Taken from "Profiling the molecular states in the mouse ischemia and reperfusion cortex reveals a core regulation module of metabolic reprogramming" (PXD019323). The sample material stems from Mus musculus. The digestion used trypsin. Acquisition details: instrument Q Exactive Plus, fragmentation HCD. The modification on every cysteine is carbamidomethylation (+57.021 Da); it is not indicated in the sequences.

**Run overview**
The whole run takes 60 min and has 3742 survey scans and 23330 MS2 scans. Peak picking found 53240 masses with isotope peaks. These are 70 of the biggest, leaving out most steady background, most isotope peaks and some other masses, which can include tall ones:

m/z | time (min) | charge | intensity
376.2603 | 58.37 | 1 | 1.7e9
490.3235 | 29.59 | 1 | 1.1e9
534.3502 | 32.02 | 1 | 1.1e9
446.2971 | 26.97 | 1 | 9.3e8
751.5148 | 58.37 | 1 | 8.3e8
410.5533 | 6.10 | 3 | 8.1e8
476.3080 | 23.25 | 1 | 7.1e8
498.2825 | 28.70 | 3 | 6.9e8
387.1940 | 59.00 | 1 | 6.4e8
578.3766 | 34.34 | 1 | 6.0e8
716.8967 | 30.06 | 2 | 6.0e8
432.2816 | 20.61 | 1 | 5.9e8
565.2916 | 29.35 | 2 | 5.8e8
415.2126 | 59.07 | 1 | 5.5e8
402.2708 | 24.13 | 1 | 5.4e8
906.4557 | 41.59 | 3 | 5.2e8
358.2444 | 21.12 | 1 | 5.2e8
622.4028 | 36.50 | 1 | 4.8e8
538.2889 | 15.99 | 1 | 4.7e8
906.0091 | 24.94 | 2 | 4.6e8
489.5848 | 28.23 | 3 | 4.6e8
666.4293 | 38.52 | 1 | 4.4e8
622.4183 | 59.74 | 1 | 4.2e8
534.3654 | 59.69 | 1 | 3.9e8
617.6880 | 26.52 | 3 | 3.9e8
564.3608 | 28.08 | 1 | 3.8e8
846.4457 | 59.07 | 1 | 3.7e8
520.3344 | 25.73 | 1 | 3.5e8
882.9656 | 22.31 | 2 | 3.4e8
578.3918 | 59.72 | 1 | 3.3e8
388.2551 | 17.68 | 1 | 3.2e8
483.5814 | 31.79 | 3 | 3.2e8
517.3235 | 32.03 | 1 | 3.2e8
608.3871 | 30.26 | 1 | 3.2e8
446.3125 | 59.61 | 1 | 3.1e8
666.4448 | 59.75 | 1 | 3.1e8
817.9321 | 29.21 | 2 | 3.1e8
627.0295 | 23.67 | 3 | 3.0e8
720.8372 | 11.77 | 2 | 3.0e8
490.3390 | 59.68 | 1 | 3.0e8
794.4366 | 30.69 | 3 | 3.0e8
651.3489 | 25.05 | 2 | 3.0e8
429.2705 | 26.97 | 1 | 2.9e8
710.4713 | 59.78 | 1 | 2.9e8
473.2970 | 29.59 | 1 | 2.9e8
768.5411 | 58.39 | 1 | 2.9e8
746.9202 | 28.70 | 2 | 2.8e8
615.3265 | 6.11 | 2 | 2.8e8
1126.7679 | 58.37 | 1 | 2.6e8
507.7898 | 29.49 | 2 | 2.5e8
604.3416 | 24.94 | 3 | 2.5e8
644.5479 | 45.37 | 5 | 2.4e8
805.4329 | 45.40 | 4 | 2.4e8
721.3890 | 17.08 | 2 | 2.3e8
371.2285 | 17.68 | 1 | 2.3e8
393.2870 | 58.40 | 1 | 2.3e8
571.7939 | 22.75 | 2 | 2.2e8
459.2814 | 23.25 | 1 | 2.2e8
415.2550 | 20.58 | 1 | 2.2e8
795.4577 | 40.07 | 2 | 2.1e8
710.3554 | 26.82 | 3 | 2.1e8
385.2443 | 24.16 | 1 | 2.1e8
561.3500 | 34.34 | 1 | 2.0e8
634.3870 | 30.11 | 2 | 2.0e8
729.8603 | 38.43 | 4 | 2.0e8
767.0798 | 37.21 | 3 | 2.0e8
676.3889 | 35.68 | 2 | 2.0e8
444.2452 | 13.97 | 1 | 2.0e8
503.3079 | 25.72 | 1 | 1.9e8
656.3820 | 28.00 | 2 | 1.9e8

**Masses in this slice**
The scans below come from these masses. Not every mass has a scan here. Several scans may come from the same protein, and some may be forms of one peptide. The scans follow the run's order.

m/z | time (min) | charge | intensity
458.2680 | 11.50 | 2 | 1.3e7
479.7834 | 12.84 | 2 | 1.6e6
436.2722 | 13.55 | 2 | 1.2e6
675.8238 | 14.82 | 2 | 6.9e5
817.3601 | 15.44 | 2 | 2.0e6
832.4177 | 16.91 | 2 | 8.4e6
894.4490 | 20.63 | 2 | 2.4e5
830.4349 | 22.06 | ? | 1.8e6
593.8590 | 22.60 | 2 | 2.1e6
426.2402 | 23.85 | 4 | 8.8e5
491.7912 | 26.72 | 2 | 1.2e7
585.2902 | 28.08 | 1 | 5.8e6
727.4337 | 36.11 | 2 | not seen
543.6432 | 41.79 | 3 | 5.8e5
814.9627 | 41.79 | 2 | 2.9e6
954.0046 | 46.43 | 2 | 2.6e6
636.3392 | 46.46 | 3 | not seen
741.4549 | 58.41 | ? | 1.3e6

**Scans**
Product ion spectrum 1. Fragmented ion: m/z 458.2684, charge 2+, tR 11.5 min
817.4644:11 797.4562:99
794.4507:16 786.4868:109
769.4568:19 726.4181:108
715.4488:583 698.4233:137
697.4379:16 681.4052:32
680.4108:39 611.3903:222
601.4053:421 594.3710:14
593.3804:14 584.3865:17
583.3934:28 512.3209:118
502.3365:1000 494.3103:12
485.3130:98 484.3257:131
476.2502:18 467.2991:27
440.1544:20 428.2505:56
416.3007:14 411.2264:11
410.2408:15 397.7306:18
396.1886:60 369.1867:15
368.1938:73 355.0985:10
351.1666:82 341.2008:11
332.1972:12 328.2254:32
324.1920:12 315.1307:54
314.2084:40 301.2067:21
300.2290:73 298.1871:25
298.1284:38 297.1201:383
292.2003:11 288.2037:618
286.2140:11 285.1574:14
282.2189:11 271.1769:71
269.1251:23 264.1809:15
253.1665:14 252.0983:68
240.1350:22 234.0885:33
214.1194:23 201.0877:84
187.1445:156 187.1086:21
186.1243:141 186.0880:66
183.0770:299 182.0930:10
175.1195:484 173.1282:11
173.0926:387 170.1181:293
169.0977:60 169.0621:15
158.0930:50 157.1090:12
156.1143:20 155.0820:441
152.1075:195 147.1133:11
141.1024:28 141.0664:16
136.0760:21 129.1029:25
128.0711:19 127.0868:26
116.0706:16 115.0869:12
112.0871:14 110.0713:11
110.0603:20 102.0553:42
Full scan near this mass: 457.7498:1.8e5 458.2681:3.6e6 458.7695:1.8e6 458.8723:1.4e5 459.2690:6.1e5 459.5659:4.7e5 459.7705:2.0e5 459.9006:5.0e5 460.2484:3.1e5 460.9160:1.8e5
Proposed peptide: EANVK(+86.04)LR 0.90
Protein: Mitochondrial import receptor subunit TOM70 (Tomm70, Q9CZW5)
Annotated peaks: 175.12 is y(1) +R, 288.20 is y(2) +L, 502.34 is y(3) +K(+86.04), 601.41 is y(4) +V, 301.21 is y(4)(2+), 715.45 is y(5) +N, 786.49 is y(6) +A, 201.09 is b(2) +EA, 315.13 is b(3) +N, 157.11 is y(1)-H2O, 158.09 is y(1)-NH3, 271.18 is y(2)-NH3, 484.33 is y(3)-H2O, 485.31 is y(3)-NH3, 583.39 is y(4)-H2O, 698.42 is y(5)-NH3, 769.46 is y(6)-NH3, 183.08 is b(2)-H2O, 297.12 is b(3)-H2O, 396.19 is b(4)-H2O, 102.06 is a(1), 173.09 is a(2), 186.09 is int(AN), 186.12 is int(NV-CO), 214.12 is int(NV), 285.16 is int(ANV), 286.21 is int(VK(+86.04)-CO), 300.23 is int(K(+86.04)L-CO), 314.21 is int(VK(+86.04)), 328.23 is int(K(+86.04)L), 428.25 is int(NVK(+86.04)), 112.09 is imm. R-NH3

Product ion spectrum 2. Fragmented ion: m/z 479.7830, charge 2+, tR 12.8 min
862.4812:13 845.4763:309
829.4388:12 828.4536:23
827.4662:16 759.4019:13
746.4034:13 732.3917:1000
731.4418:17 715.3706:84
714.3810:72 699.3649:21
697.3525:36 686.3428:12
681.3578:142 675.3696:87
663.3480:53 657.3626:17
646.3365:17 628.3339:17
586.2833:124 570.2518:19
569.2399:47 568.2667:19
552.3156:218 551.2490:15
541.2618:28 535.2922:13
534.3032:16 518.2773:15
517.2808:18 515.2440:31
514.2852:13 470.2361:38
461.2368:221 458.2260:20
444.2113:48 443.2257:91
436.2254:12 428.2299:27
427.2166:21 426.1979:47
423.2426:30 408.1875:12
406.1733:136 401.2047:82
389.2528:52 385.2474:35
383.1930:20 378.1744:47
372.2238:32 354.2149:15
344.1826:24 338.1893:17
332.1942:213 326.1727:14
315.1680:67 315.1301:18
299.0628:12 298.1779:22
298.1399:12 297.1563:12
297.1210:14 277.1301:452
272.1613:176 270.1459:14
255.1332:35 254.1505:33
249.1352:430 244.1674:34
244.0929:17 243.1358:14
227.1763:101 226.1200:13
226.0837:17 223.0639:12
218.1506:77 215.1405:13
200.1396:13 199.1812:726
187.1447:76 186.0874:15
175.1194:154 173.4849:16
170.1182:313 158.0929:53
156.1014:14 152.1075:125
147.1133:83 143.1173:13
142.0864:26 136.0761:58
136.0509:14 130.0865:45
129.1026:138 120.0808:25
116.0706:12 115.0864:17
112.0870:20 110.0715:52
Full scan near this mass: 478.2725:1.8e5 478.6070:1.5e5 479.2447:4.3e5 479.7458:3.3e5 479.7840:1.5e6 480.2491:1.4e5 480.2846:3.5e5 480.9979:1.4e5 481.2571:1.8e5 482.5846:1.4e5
Proposed peptide: LLGK(+86.04)ENAK 0.90
Protein: Mitochondrial import receptor subunit TOM70 (Tomm70, Q9CZW5)
Annotated peaks: 147.11 is y(1) +K, 218.15 is y(2) +A, 332.19 is y(3) +N, 461.24 is y(4) +E, 675.37 is y(5) +K(+86.04), 338.19 is y(5)(2+), 732.39 is y(6) +G, 845.48 is y(7) +L, 423.24 is y(7)(2+), 227.18 is b(2) +LL, 129.10 is y(1)-H2O, 130.09 is y(1)-NH3, 200.14 is y(2)-H2O, 315.17 is y(3)-NH3, 443.23 is y(4)-H2O, 444.21 is y(4)-NH3, 657.36 is y(5)-H2O, 714.38 is y(6)-H2O, 715.37 is y(6)-NH3, 827.47 is y(7)-H2O, 828.45 is y(7)-NH3, 199.18 is a(2), 158.09 is int(NA-CO), 186.09 is int(NA), 226.08 is int(EN-H2O), 244.09 is int(EN), 244.17 is int(GK(+86.04)-CO), 272.16 is int(GK(+86.04)), 297.12 is int(ENA-H2O), 315.13 is int(ENA), 326.17 is int(K(+86.04)E-H2O), 344.18 is int(K(+86.04)E), 383.19 is int(GK(+86.04)E-H2O), 385.25 is int(LGK(+86.04)), 401.20 is int(GK(+86.04)E), 458.23 is int(K(+86.04)EN), 514.29 is int(LGK(+86.04)E), 515.24 is int(GK(+86.04)EN)

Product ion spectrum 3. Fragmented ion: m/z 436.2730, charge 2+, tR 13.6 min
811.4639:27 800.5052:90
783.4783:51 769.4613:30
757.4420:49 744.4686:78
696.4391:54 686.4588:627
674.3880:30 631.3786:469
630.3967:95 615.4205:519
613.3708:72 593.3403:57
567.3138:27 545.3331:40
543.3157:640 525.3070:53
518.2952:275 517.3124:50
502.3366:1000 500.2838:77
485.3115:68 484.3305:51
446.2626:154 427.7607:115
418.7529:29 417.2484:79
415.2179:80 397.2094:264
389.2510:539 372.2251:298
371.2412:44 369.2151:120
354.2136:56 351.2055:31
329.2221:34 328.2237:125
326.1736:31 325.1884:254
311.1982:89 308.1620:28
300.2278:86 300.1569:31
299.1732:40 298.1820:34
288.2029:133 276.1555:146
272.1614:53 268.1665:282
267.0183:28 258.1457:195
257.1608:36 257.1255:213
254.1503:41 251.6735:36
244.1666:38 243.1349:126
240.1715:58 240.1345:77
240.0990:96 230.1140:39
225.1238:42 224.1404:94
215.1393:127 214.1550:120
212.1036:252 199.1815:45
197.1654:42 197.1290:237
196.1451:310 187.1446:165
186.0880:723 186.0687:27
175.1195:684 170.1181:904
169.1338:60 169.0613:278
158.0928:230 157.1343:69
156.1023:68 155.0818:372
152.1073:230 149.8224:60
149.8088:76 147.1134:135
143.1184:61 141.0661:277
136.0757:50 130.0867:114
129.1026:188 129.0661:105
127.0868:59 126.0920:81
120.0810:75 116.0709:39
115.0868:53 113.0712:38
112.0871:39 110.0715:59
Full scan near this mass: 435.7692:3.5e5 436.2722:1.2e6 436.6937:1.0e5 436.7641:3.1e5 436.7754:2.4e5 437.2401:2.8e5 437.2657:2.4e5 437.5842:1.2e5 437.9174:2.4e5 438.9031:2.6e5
Proposed peptide: ANALIK(+86.04)R 0.90
Protein: Mitochondrial import receptor subunit TOM70 (Tomm70, Q9CZW5)
Annotated peaks: 175.12 is y(1) +R, 389.25 is y(2) +K(+86.04), 502.34 is y(3) +I, 615.42 is y(4) +L, 686.46 is y(5) +A, 800.51 is y(6) +N, 186.09 is b(2) +AN, 257.13 is b(3) +A, 371.24 is y(2)-H2O, 372.23 is y(2)-NH3, 485.31 is y(3)-NH3, 783.48 is y(6)-NH3, 169.06 is b(2)-NH3, 240.10 is b(3)-NH3, 158.09 is a(2), 427.76 is precursor-NH3(2+), 299.17 is int(NAL), 112.09 is imm. R-NH3

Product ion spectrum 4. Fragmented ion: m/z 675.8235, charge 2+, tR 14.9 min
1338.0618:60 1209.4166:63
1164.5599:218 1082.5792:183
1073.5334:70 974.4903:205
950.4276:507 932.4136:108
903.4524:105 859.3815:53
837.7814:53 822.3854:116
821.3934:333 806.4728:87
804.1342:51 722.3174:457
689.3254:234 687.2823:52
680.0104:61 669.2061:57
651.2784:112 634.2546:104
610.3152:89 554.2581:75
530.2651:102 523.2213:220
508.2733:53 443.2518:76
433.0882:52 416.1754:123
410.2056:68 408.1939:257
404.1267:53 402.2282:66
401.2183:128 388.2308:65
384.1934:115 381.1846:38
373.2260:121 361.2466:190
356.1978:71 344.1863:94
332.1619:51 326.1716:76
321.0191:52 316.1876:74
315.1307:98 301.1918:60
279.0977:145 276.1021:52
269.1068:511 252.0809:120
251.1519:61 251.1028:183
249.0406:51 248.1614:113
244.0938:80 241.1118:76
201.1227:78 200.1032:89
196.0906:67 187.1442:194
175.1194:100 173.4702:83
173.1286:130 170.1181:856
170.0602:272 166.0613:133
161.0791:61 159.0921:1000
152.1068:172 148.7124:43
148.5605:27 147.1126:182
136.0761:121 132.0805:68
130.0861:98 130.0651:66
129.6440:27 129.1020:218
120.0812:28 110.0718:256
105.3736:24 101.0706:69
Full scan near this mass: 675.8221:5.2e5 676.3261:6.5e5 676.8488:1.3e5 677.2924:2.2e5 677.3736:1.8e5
Proposed peptide: WK(+86.04)EVAQDCTK 0.90
Protein: Mitochondrial import receptor subunit TOM70 (Tomm70, Q9CZW5)
Annotated peaks: 147.11 is y(1) +K, 248.16 is y(2) +T, 408.19 is y(3) +C, 523.22 is y(4) +D, 651.28 is y(5) +Q, 722.32 is y(6) +A, 821.39 is y(7) +V, 950.43 is y(8) +E, 1164.56 is y(9) +K(+86.04), 401.22 is b(2) +WK(+86.04), 530.27 is b(3) +E, 129.10 is y(1)-H2O, 130.09 is y(1)-NH3, 634.25 is y(5)-NH3, 932.41 is y(8)-H2O, 384.19 is b(2)-NH3, 373.23 is a(2), 315.13 is int(AQD), 404.13 is int(QDC), 443.25 is int(K(+86.04)EV), 101.07 is imm. Q, 159.09 is imm. W

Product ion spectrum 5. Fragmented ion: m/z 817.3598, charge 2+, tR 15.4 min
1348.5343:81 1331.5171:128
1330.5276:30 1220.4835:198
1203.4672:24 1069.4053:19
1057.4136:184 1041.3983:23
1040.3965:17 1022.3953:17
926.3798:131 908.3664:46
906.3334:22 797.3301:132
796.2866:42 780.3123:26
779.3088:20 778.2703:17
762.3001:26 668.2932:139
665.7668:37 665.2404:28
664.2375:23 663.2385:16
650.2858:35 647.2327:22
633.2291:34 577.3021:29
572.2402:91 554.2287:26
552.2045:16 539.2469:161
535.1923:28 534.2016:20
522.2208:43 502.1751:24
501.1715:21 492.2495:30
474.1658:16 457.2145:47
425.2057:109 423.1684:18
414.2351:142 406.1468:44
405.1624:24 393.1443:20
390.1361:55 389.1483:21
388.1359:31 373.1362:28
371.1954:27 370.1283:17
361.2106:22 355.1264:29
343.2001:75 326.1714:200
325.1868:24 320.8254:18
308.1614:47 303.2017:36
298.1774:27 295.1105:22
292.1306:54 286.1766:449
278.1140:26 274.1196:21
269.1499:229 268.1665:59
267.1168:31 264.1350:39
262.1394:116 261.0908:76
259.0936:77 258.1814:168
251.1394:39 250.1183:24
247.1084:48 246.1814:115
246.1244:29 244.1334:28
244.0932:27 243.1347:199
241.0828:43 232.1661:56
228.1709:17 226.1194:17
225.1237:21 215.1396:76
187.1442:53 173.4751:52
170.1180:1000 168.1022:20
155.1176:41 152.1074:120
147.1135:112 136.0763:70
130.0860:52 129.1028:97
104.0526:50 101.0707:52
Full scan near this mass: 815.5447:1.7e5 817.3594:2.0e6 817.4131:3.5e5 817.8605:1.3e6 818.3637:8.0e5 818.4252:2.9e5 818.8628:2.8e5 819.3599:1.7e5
Proposed peptide: AK(+86.04)QYMEEENYDK 0.90
Protein: Mitochondrial import receptor subunit TOM70 (Tomm70, Q9CZW5)
Annotated peaks: 147.11 is y(1) +K, 262.14 is y(2) +D, 425.21 is y(3) +Y, 539.25 is y(4) +N, 668.29 is y(5) +E, 797.33 is y(6) +E, 926.38 is y(7) +E, 1057.41 is y(8) +M, 1220.48 is y(9) +Y, 1348.53 is y(10) +Q, 286.18 is b(2) +AK(+86.04), 414.24 is b(3) +Q, 577.30 is b(4) +Y, 129.10 is y(1)-H2O, 130.09 is y(1)-NH3, 244.13 is y(2)-H2O, 522.22 is y(4)-NH3, 650.29 is y(5)-H2O, 779.31 is y(6)-H2O, 780.31 is y(6)-NH3, 908.37 is y(7)-H2O, 1040.40 is y(8)-NH3, 1203.47 is y(9)-NH3, 1330.53 is y(10)-H2O, 1331.52 is y(10)-NH3, 665.77 is y(10)-H2O(2+), 268.17 is b(2)-H2O, 269.15 is b(2)-NH3, 258.18 is a(2), 241.08 is int(EE-H2O), 244.09 is int(EN), 250.12 is int(NY-CO), 259.09 is int(EE), 261.09 is int(ME), 264.14 is int(QY-CO), 267.12 is int(YM-CO), 278.11 is int(NY), 292.13 is int(QY), 295.11 is int(YM), 343.20 is int(K(+86.04)Q), 355.13 is int(EEN-H2O), 370.13 is int(EEE-H2O), 373.14 is int(EEN), 388.14 is int(EEE), 390.14 is int(MEE), 393.14 is int(NYD), 423.17 is int(QYM), 502.18 is int(EEEN), 101.07 is imm. Q, 104.05 is imm. M, 136.08 is imm. Y

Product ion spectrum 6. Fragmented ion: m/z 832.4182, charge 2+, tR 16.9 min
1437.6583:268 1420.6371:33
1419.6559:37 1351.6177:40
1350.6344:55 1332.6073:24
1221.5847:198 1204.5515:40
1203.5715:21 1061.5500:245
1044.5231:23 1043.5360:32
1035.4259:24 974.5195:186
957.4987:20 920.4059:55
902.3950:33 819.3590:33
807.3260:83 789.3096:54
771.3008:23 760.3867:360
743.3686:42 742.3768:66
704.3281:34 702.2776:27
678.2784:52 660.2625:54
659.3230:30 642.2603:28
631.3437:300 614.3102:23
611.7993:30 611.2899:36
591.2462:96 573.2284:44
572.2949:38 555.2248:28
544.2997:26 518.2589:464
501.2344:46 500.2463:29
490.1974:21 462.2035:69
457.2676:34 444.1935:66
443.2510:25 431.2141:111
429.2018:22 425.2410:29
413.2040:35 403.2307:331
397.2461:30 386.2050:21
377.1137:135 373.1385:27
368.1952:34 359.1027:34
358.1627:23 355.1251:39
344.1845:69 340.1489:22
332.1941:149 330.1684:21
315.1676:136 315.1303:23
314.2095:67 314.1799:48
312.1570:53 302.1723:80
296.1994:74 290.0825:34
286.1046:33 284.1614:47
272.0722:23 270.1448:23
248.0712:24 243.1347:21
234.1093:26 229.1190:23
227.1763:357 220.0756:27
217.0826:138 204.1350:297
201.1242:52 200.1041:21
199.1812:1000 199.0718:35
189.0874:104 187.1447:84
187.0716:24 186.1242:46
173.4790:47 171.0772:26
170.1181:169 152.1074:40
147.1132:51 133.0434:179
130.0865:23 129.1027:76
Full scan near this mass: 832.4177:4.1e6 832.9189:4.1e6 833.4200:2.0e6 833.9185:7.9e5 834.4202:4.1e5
Proposed peptide: IISECSK(+86.04)EIDAQGK 0.90
Protein: Mitochondrial import receptor subunit TOM70 (Tomm70, Q9CZW5)
Annotated peaks: 147.11 is y(1) +K, 204.14 is y(2) +G, 332.19 is y(3) +Q, 403.23 is y(4) +A, 518.26 is y(5) +D, 631.34 is y(6) +I, 760.39 is y(7) +E, 974.52 is y(8) +K(+86.04), 1061.55 is y(9) +S, 1221.58 is y(10) +C, 611.29 is y(10)(2+), 1350.63 is y(11) +E, 1437.66 is y(12) +S, 227.18 is b(2) +II, 314.21 is b(3) +S, 443.25 is b(4) +E, 129.10 is y(1)-H2O, 130.09 is y(1)-NH3, 186.12 is y(2)-H2O, 315.17 is y(3)-NH3, 386.21 is y(4)-NH3, 500.25 is y(5)-H2O, 501.23 is y(5)-NH3, 742.38 is y(7)-H2O, 957.50 is y(8)-NH3, 1043.54 is y(9)-H2O, 1044.52 is y(9)-NH3, 1203.57 is y(10)-H2O, 1204.55 is y(10)-NH3, 1332.61 is y(11)-H2O, 1419.66 is y(12)-H2O, 1420.64 is y(12)-NH3, 296.20 is b(3)-H2O, 425.24 is b(4)-H2O, 199.18 is a(2), 187.07 is int(DA), 189.09 is int(SE-CO), 199.07 is int(SE-H2O), 200.10 is int(AQ), 201.12 is int(IS), 217.08 is int(SE), 220.08 is int(CS-CO), 229.12 is int(ID), 243.13 is int(EI), 248.07 is int(CS), 272.07 is int(EC-H2O), 284.16 is int(SK(+86.04)-H2O), 290.08 is int(EC), 302.17 is int(SK(+86.04)), 312.16 is int(ISE-H2O), 315.13 is int(DAQ), 330.17 is int(ISE), 340.15 is int(EID-H2O), 344.18 is int(K(+86.04)E), 358.16 is int(EID), 359.10 is int(SEC-H2O), 377.11 is int(SEC), 413.20 is int(SK(+86.04)E-H2O), 429.20 is int(EIDA), 431.21 is int(SK(+86.04)E), 444.19 is int(CSK(+86.04)-H2O), 457.27 is int(K(+86.04)EI), 462.20 is int(CSK(+86.04)), 490.20 is int(ISEC), 544.30 is int(SK(+86.04)EI), 572.29 is int(K(+86.04)EID), 591.25 is int(ECSK(+86.04)), 133.04 is imm. C(cam)

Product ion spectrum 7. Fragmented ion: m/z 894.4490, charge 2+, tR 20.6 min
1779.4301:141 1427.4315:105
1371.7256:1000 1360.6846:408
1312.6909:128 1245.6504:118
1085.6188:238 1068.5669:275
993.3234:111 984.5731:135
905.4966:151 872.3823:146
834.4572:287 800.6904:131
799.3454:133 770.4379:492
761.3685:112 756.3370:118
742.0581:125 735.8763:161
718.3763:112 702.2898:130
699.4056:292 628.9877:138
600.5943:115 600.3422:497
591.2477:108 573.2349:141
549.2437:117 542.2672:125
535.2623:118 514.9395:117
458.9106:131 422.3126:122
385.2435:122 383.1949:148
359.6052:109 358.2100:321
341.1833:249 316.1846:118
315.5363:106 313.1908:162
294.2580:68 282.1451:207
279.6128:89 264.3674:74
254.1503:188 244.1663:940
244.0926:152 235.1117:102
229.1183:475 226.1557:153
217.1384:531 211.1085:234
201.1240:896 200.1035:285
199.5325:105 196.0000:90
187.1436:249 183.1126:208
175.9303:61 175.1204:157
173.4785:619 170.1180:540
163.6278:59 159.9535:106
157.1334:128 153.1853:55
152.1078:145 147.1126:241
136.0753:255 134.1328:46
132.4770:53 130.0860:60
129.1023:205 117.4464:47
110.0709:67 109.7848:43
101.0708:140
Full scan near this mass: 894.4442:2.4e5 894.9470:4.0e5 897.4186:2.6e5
Proposed peptide: EVAQDCTK(+86.04)AVELNPK 0.90
Protein: Mitochondrial import receptor subunit TOM70 (Tomm70, Q9CZW5)
Annotated peaks: 147.11 is y(1) +K, 244.17 is y(2) +P, 358.21 is y(3) +N, 600.34 is y(5) +EL, 699.41 is y(6) +V, 770.44 is y(7) +A, 984.57 is y(8) +K(+86.04), 1085.62 is y(9) +T, 1245.65 is y(10) +C, 1360.68 is y(11) +D, 229.12 is b(2) +EV, 129.10 is y(1)-H2O, 130.09 is y(1)-NH3, 226.16 is y(2)-H2O, 341.18 is y(3)-NH3, 735.88 is y(12)-H2O(2+), 211.11 is b(2)-H2O, 282.15 is b(3)-H2O, 201.12 is a(2), 385.24 is int(K(+86.04)AV), 591.25 is int(DCTK(+86.04)), 101.07 is imm. Q

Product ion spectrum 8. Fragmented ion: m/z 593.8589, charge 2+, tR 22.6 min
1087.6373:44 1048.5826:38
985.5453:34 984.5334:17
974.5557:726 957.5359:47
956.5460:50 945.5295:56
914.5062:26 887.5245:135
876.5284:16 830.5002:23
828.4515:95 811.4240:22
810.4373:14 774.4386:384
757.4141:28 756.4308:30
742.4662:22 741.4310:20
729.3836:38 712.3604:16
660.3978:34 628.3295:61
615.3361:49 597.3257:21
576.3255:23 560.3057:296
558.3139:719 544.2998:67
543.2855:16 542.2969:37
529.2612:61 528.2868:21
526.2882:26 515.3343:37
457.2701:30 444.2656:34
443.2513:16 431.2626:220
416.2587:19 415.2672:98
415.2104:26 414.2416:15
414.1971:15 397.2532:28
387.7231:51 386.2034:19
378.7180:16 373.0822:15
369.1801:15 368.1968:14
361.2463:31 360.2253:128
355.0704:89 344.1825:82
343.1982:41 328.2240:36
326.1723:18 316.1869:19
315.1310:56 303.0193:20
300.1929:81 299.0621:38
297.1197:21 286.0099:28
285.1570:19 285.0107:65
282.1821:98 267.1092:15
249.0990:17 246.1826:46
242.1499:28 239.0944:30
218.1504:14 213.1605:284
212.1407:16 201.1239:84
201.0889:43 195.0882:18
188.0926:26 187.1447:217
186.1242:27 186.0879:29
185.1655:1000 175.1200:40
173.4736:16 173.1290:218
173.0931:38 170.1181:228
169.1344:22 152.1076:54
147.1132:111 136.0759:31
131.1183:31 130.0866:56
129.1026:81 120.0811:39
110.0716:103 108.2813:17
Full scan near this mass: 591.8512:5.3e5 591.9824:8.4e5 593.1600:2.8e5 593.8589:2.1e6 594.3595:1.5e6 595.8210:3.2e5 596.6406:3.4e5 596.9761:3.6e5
Proposed peptide: VISLK(+86.04)EANVK 0.90
Protein: Mitochondrial import receptor subunit TOM70 (Tomm70, Q9CZW5)
Annotated peaks: 147.11 is y(1) +K, 246.18 is y(2) +V, 360.23 is y(3) +N, 431.26 is y(4) +A, 560.31 is y(5) +E, 774.44 is y(6) +K(+86.04), 387.72 is y(6)(2+), 887.52 is y(7) +L, 444.27 is y(7)(2+), 974.56 is y(8) +S, 1087.64 is y(9) +I, 213.16 is b(2) +VI, 300.19 is b(3) +S, 129.10 is y(1)-H2O, 130.09 is y(1)-NH3, 343.20 is y(3)-NH3, 542.30 is y(5)-H2O, 756.43 is y(6)-H2O, 757.41 is y(6)-NH3, 378.72 is y(6)-H2O(2+), 956.55 is y(8)-H2O, 957.54 is y(8)-NH3, 282.18 is b(3)-H2O, 185.17 is a(2), 173.09 is int(EA-CO), 173.13 is int(IS-CO), 186.09 is int(AN), 201.09 is int(EA), 201.12 is int(IS), 285.16 is int(ANV), 297.12 is int(EAN-H2O), 315.13 is int(EAN), 316.19 is int(K(+86.04)E-CO), 326.17 is int(K(+86.04)E-H2O), 328.22 is int(LK(+86.04)), 344.18 is int(K(+86.04)E), 414.20 is int(EANV), 457.27 is int(LK(+86.04)E), 529.26 is int(K(+86.04)EAN), 544.30 is int(SLK(+86.04)E)

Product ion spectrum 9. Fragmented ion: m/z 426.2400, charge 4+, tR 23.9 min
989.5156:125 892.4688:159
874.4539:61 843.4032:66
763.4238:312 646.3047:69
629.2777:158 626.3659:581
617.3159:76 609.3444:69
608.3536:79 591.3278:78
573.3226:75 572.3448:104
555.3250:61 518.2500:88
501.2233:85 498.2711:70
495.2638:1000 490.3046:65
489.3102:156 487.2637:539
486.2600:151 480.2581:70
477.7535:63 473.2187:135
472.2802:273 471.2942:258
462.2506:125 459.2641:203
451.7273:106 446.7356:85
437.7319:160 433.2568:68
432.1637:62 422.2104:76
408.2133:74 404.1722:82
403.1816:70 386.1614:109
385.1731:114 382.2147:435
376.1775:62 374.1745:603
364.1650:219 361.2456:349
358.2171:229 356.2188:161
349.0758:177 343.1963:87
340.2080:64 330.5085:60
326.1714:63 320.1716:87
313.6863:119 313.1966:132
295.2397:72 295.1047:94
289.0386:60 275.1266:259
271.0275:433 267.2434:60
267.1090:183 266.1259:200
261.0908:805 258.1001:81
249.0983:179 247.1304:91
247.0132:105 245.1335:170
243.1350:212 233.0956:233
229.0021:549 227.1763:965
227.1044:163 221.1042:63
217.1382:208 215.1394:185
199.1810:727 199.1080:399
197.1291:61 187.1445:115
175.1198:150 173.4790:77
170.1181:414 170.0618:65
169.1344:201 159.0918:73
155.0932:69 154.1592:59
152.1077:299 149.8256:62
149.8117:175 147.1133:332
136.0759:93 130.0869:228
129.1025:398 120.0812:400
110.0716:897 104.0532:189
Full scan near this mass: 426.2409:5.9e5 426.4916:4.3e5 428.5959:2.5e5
Proposed peptide: LLMEIIPEHHQK(+86.04)K 0.90
Protein: Exocyst complex component 7 (Exoc7, O35250)
Annotated peaks: 147.11 is y(1) +K, 361.25 is y(2) +K(+86.04), 489.31 is y(3) +Q, 626.37 is y(4) +H, 313.69 is y(4)(2+), 763.42 is y(5) +H, 382.21 is y(5)(2+), 892.47 is y(6) +E, 446.74 is y(6)(2+), 989.52 is y(7) +P, 495.26 is y(7)(2+), 330.51 is y(7)(3+), 608.35 is y(9)(2+) +II, 227.18 is b(2) +LL, 358.22 is b(3) +M, 487.26 is b(4) +E, 129.10 is y(1)-H2O, 130.09 is y(1)-NH3, 471.29 is y(3)-H2O, 472.28 is y(3)-NH3, 609.34 is y(4)-NH3, 874.45 is y(6)-H2O, 437.73 is y(6)-H2O(2+), 486.26 is y(7)-H2O(2+), 340.21 is b(3)-H2O, 199.18 is a(2), 459.26 is a(4), 199.11 is int(PE-CO), 215.14 is int(EI-CO), 217.14 is int(LM-CO), 227.10 is int(PE), 233.10 is int(ME-CO), 243.14 is int(EI), 245.13 is int(LM), 247.13 is int(HH-CO), 249.10 is int(EH-H2O), 261.09 is int(ME), 266.13 is int(HQ), 267.11 is int(EH), 275.13 is int(HH), 343.20 is int(QK(+86.04)), 356.22 is int(EII), 364.17 is int(PEH), 374.17 is int(LME), 386.16 is int(EHH-H2O), 404.17 is int(EHH), 480.26 is int(HQK(+86.04)), 501.22 is int(PEHH), 617.32 is int(HHQK(+86.04)), 629.28 is int(PEHHQ), 104.05 is imm. M, 110.07 is imm. H

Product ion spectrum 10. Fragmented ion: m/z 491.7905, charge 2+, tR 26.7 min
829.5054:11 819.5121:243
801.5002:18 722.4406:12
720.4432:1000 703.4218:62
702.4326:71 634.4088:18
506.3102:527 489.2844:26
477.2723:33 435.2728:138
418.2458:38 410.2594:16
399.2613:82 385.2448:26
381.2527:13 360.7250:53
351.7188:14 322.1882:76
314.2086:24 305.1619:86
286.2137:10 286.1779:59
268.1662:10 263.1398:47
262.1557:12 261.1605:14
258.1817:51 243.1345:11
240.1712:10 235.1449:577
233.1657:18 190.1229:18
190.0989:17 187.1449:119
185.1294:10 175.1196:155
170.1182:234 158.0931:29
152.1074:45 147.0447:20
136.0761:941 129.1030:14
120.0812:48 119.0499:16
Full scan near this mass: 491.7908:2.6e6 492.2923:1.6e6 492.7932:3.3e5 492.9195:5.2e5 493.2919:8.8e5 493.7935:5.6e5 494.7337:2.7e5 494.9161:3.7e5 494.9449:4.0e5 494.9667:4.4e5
Proposed peptide: YVK(+86.04)ALFR 0.90
Protein: Mitochondrial import receptor subunit TOM70 (Tomm70, Q9CZW5)
Annotated peaks: 175.12 is y(1) +R, 322.19 is y(2) +F, 435.27 is y(3) +L, 506.31 is y(4) +A, 720.44 is y(5) +K(+86.04), 360.73 is y(5)(2+), 819.51 is y(6) +V, 410.26 is y(6)(2+), 263.14 is b(2) +YV, 477.27 is b(3) +K(+86.04), 158.09 is y(1)-NH3, 305.16 is y(2)-NH3, 418.25 is y(3)-NH3, 489.28 is y(4)-NH3, 703.42 is y(5)-NH3, 235.14 is a(2), 185.13 is int(AL), 233.17 is int(LF-CO), 258.18 is int(K(+86.04)A-CO), 261.16 is int(LF), 286.18 is int(K(+86.04)A), 286.21 is int(VK(+86.04)-CO), 314.21 is int(VK(+86.04)), 385.24 is int(VK(+86.04)A), 399.26 is int(K(+86.04)AL), 120.08 is imm. F, 136.08 is imm. Y

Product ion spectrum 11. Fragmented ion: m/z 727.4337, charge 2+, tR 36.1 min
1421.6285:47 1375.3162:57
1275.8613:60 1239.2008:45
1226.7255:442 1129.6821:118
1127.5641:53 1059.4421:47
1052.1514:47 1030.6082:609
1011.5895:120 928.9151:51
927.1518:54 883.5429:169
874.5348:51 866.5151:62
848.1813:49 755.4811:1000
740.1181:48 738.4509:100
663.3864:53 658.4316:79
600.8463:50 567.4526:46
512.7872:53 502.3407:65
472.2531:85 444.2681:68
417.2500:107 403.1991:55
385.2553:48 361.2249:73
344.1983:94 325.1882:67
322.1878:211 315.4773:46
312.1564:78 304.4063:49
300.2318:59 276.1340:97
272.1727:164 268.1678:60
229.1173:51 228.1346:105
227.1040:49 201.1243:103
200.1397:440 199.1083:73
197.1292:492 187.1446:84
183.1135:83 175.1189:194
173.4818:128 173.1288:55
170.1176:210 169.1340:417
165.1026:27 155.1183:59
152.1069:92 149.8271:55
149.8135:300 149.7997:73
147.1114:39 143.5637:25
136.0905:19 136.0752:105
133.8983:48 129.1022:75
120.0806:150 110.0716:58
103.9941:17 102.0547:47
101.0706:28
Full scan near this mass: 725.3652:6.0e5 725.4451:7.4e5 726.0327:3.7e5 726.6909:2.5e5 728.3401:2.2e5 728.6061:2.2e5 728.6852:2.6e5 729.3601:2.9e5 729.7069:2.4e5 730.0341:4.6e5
Proposed peptide: NLPVFQPGVK(+86.04)LR 0.90
Protein: Exocyst complex component 7 (Exoc7, O35250)
Annotated peaks: 175.12 is y(1) +R, 502.34 is y(3) +K(+86.04)L, 658.43 is y(5) +GV, 755.48 is y(6) +P, 883.54 is y(7) +Q, 1030.61 is y(8) +F, 1129.68 is y(9) +V, 1226.73 is y(10) +P, 228.13 is b(2) +NL, 325.19 is b(3) +P, 738.45 is y(6)-NH3, 866.52 is y(7)-NH3, 200.14 is a(2), 169.13 is int(PV-CO), 197.13 is int(PV), 276.13 is int(FQ), 344.20 is int(PVF), 101.07 is imm. Q, 120.08 is imm. F

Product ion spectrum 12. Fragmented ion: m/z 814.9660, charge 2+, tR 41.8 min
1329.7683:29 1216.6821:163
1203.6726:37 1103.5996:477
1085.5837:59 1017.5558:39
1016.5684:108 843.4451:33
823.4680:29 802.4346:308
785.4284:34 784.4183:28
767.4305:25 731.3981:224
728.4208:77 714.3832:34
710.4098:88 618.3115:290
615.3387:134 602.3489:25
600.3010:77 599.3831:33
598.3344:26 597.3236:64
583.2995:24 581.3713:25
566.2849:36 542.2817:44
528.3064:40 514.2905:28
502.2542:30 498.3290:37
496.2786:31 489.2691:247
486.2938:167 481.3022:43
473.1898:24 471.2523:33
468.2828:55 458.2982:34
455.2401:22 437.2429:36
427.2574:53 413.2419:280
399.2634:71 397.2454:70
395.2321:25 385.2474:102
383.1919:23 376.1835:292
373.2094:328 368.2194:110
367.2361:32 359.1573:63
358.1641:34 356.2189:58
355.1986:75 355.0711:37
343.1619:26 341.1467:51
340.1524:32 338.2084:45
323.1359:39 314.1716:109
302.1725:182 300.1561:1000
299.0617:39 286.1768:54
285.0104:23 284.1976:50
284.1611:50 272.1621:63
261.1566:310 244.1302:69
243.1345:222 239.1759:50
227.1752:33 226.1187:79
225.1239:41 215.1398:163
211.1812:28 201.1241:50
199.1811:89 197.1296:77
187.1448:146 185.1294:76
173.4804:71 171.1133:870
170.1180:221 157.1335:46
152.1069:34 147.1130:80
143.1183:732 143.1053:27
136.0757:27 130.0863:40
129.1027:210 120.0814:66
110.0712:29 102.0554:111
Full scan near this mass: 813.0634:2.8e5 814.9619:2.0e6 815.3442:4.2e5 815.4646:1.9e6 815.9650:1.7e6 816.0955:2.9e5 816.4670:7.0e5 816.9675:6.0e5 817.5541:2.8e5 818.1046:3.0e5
Proposed peptide: GLELISK(+86.04)AIEIDNK 0.90
Protein: Mitochondrial import receptor subunit TOM70 (Tomm70, Q9CZW5)
Annotated peaks: 147.11 is y(1) +K, 261.16 is y(2) +N, 376.18 is y(3) +D, 489.27 is y(4) +I, 618.31 is y(5) +E, 731.40 is y(6) +I, 802.43 is y(7) +A, 1016.57 is y(8) +K(+86.04), 1103.60 is y(9) +S, 1216.68 is y(10) +I, 1329.77 is y(11) +L, 171.11 is b(2) +GL, 300.16 is b(3) +E, 413.24 is b(4) +L, 129.10 is y(1)-H2O, 130.09 is y(1)-NH3, 244.13 is y(2)-NH3, 359.16 is y(3)-NH3, 600.30 is y(5)-H2O, 784.42 is y(7)-H2O, 1085.58 is y(9)-H2O, 395.23 is b(4)-H2O, 143.12 is a(2), 272.16 is a(3), 385.25 is a(4), 157.13 is int(AI-CO), 185.13 is int(AI), 199.18 is int(LI-CO), 201.12 is int(IS), 215.14 is int(LE-CO), 225.12 is int(LE-H2O), 227.18 is int(LI), 243.13 is int(LE), 284.16 is int(SK(+86.04)-H2O), 286.18 is int(K(+86.04)A), 302.17 is int(SK(+86.04)), 314.17 is int(AIE), 338.21 is int(LEL-H2O), 340.15 is int(EID-H2O), 343.16 is int(IDN), 355.20 is int(SK(+86.04)A-H2O), 356.22 is int(LEL), 358.16 is int(EID), 373.21 is int(SK(+86.04)A), 399.26 is int(K(+86.04)AI), 427.26 is int(AIEI), 486.29 is int(ISK(+86.04)A), 528.31 is int(K(+86.04)AIE), 102.06 is imm. E

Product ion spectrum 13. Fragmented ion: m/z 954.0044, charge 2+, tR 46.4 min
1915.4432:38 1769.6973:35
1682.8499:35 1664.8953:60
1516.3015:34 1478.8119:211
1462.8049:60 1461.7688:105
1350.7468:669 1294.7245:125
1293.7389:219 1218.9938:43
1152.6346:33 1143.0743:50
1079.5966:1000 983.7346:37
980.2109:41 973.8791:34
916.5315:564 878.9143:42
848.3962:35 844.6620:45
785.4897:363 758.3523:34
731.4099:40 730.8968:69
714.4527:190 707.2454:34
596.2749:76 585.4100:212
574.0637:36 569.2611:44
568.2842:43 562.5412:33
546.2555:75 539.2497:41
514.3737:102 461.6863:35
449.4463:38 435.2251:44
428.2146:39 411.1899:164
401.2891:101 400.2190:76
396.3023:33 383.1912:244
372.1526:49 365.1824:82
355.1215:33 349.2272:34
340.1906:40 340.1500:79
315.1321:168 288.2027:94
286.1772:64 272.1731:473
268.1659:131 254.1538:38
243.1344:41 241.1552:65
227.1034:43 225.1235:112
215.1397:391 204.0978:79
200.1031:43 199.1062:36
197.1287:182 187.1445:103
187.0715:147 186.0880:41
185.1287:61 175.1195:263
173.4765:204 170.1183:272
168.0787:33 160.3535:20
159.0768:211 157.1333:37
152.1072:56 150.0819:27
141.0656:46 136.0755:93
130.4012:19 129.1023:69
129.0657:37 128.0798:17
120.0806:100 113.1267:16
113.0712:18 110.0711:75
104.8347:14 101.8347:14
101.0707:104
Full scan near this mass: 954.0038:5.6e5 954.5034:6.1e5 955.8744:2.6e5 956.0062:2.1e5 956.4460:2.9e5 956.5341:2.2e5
Proposed peptide: EIDAQGK(+86.04)YMAEALLLR 0.90
Protein: Mitochondrial import receptor subunit TOM70 (Tomm70, Q9CZW5)
Annotated peaks: 175.12 is y(1) +R, 288.20 is y(2) +L, 401.29 is y(3) +L, 514.37 is y(4) +L, 585.41 is y(5) +A, 714.45 is y(6) +E, 785.49 is y(7) +A, 916.53 is y(8) +M, 1079.60 is y(9) +Y, 1293.74 is y(10) +K(+86.04), 1350.75 is y(11) +G, 1478.81 is y(12) +Q, 243.13 is b(2) +EI, 1461.77 is y(12)-NH3, 730.90 is y(12)-H2O(2+), 225.12 is b(2)-H2O, 340.15 is b(3)-H2O, 411.19 is b(4)-H2O, 539.25 is b(5)-H2O, 596.27 is b(6)-H2O, 215.14 is a(2), 157.13 is int(AL-CO), 159.08 is int(DA-CO), 185.13 is int(AL), 186.09 is int(QG), 187.07 is int(DA), 200.10 is int(AQ), 315.13 is int(DAQ), 372.15 is int(DAQG), 400.22 is int(QGK(+86.04)), 428.21 is int(IDAQ), 435.23 is int(GK(+86.04)Y), 101.07 is imm. Q, 136.08 is imm. Y

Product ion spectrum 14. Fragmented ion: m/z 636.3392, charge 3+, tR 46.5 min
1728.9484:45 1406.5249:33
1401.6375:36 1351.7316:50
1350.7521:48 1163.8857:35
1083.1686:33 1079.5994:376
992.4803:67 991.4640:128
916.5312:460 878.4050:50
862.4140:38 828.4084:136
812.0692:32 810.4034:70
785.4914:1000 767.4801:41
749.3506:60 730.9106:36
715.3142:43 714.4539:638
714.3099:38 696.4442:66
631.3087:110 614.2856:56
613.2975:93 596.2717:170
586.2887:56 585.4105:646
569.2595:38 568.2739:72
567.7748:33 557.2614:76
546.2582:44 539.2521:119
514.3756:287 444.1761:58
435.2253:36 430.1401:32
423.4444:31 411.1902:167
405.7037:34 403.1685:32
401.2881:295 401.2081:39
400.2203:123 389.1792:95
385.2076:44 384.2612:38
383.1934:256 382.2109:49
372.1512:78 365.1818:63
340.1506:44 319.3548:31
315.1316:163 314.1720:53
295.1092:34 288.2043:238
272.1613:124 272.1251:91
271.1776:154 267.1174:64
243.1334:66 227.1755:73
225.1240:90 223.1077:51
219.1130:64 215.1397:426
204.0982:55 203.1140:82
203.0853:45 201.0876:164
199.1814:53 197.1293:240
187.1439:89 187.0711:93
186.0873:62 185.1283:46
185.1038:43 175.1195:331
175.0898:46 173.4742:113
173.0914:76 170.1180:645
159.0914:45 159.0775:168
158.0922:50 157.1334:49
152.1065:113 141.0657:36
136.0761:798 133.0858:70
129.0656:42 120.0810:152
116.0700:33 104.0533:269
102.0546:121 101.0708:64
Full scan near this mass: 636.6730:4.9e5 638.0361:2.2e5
The same neutral mass as scan 13, at another charge and at about the same time. The peaks in common include scan 13's y(3), y(4), y(5), y(6), y(7), y(8), y(9) and y(11).
Proposed peptide: EIDAQGK(+86.04)YMAEALLLR 0.90
Protein: Mitochondrial import receptor subunit TOM70 (Tomm70, Q9CZW5)
Annotated peaks: 175.12 is y(1) +R, 288.20 is y(2) +L, 401.29 is y(3) +L, 514.38 is y(4) +L, 585.41 is y(5) +A, 714.45 is y(6) +E, 785.49 is y(7) +A, 916.53 is y(8) +M, 1079.60 is y(9) +Y, 1350.75 is y(11) +GK(+86.04), 243.13 is b(2) +EI, 557.26 is b(5) +DAQ, 614.29 is b(6) +G, 828.41 is b(7) +K(+86.04), 991.46 is b(8) +Y, 810.40 is b(14)(2+), 158.09 is y(1)-NH3, 271.18 is y(2)-NH3, 384.26 is y(3)-NH3, 696.44 is y(6)-H2O, 767.48 is y(7)-H2O, 730.91 is y(12)-H2O(2+), 225.12 is b(2)-H2O, 340.15 is b(3)-H2O, 411.19 is b(4)-H2O, 539.25 is b(5)-H2O, 596.27 is b(6)-H2O, 405.70 is b(7)-H2O(2+), 102.05 is a(1), 215.14 is a(2), 586.29 is a(6), 157.13 is int(AL-CO), 159.08 is int(DA-CO), 173.09 is int(AE-CO), 175.09 is int(MA-CO), 185.13 is int(AL), 186.09 is int(QG), 187.07 is int(DA), 199.18 is int(LL-CO), 201.09 is int(AE), 203.09 is int(MA), 227.18 is int(LL), 272.13 is int(AEA), 272.16 is int(GK(+86.04)), 314.17 is int(EAL), 315.13 is int(DAQ), 372.15 is int(DAQG), 385.21 is int(AEAL), 400.22 is int(QGK(+86.04)), 403.17 is int(MAEA), 435.23 is int(GK(+86.04)Y), 101.07 is imm. Q, 104.05 is imm. M, 136.08 is imm. Y

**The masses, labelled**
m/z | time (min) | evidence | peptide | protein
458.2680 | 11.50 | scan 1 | EANVK(+86.04)LR | Tomm70
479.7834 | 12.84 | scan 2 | LLGK(+86.04)ENAK | Tomm70
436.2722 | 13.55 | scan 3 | ANALIK(+86.04)R | Tomm70
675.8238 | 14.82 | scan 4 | WK(+86.04)EVAQDCTK | Tomm70
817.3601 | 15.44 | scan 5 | AK(+86.04)QYMEEENYDK | Tomm70
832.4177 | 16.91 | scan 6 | IISECSK(+86.04)EIDAQGK | Tomm70
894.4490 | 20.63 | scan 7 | EVAQDCTK(+86.04)AVELNPK | Tomm70
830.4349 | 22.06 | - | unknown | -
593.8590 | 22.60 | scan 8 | VISLK(+86.04)EANVK | Tomm70
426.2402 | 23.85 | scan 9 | LLMEIIPEHHQK(+86.04)K | Exoc7
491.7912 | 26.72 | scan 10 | YVK(+86.04)ALFR | Tomm70
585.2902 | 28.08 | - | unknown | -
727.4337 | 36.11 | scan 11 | NLPVFQPGVK(+86.04)LR | Exoc7
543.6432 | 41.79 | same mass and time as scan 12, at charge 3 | GLELISK(+86.04)AIEIDNK | Tomm70
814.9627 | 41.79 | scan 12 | GLELISK(+86.04)AIEIDNK | Tomm70
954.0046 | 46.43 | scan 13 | EIDAQGK(+86.04)YMAEALLLR | Tomm70
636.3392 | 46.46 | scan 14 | EIDAQGK(+86.04)YMAEALLLR | Tomm70
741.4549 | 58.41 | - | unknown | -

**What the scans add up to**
- Scans 1, 2, 3, 4, 5, 6, 7, 8, 10, 12, 13 and 14: 11 peptides of Mitochondrial import receptor subunit TOM70 (Tomm70, Q9CZW5). These scans cover residues 172-195, 237-244, 304-338, 358-376 and 533-546 of its 611 residues.
- Scans 9 and 11: 2 peptides of Exocyst complex component 7 (Exoc7, O35250). These scans cover residues 330-342 and 596-607 of its 697 residues.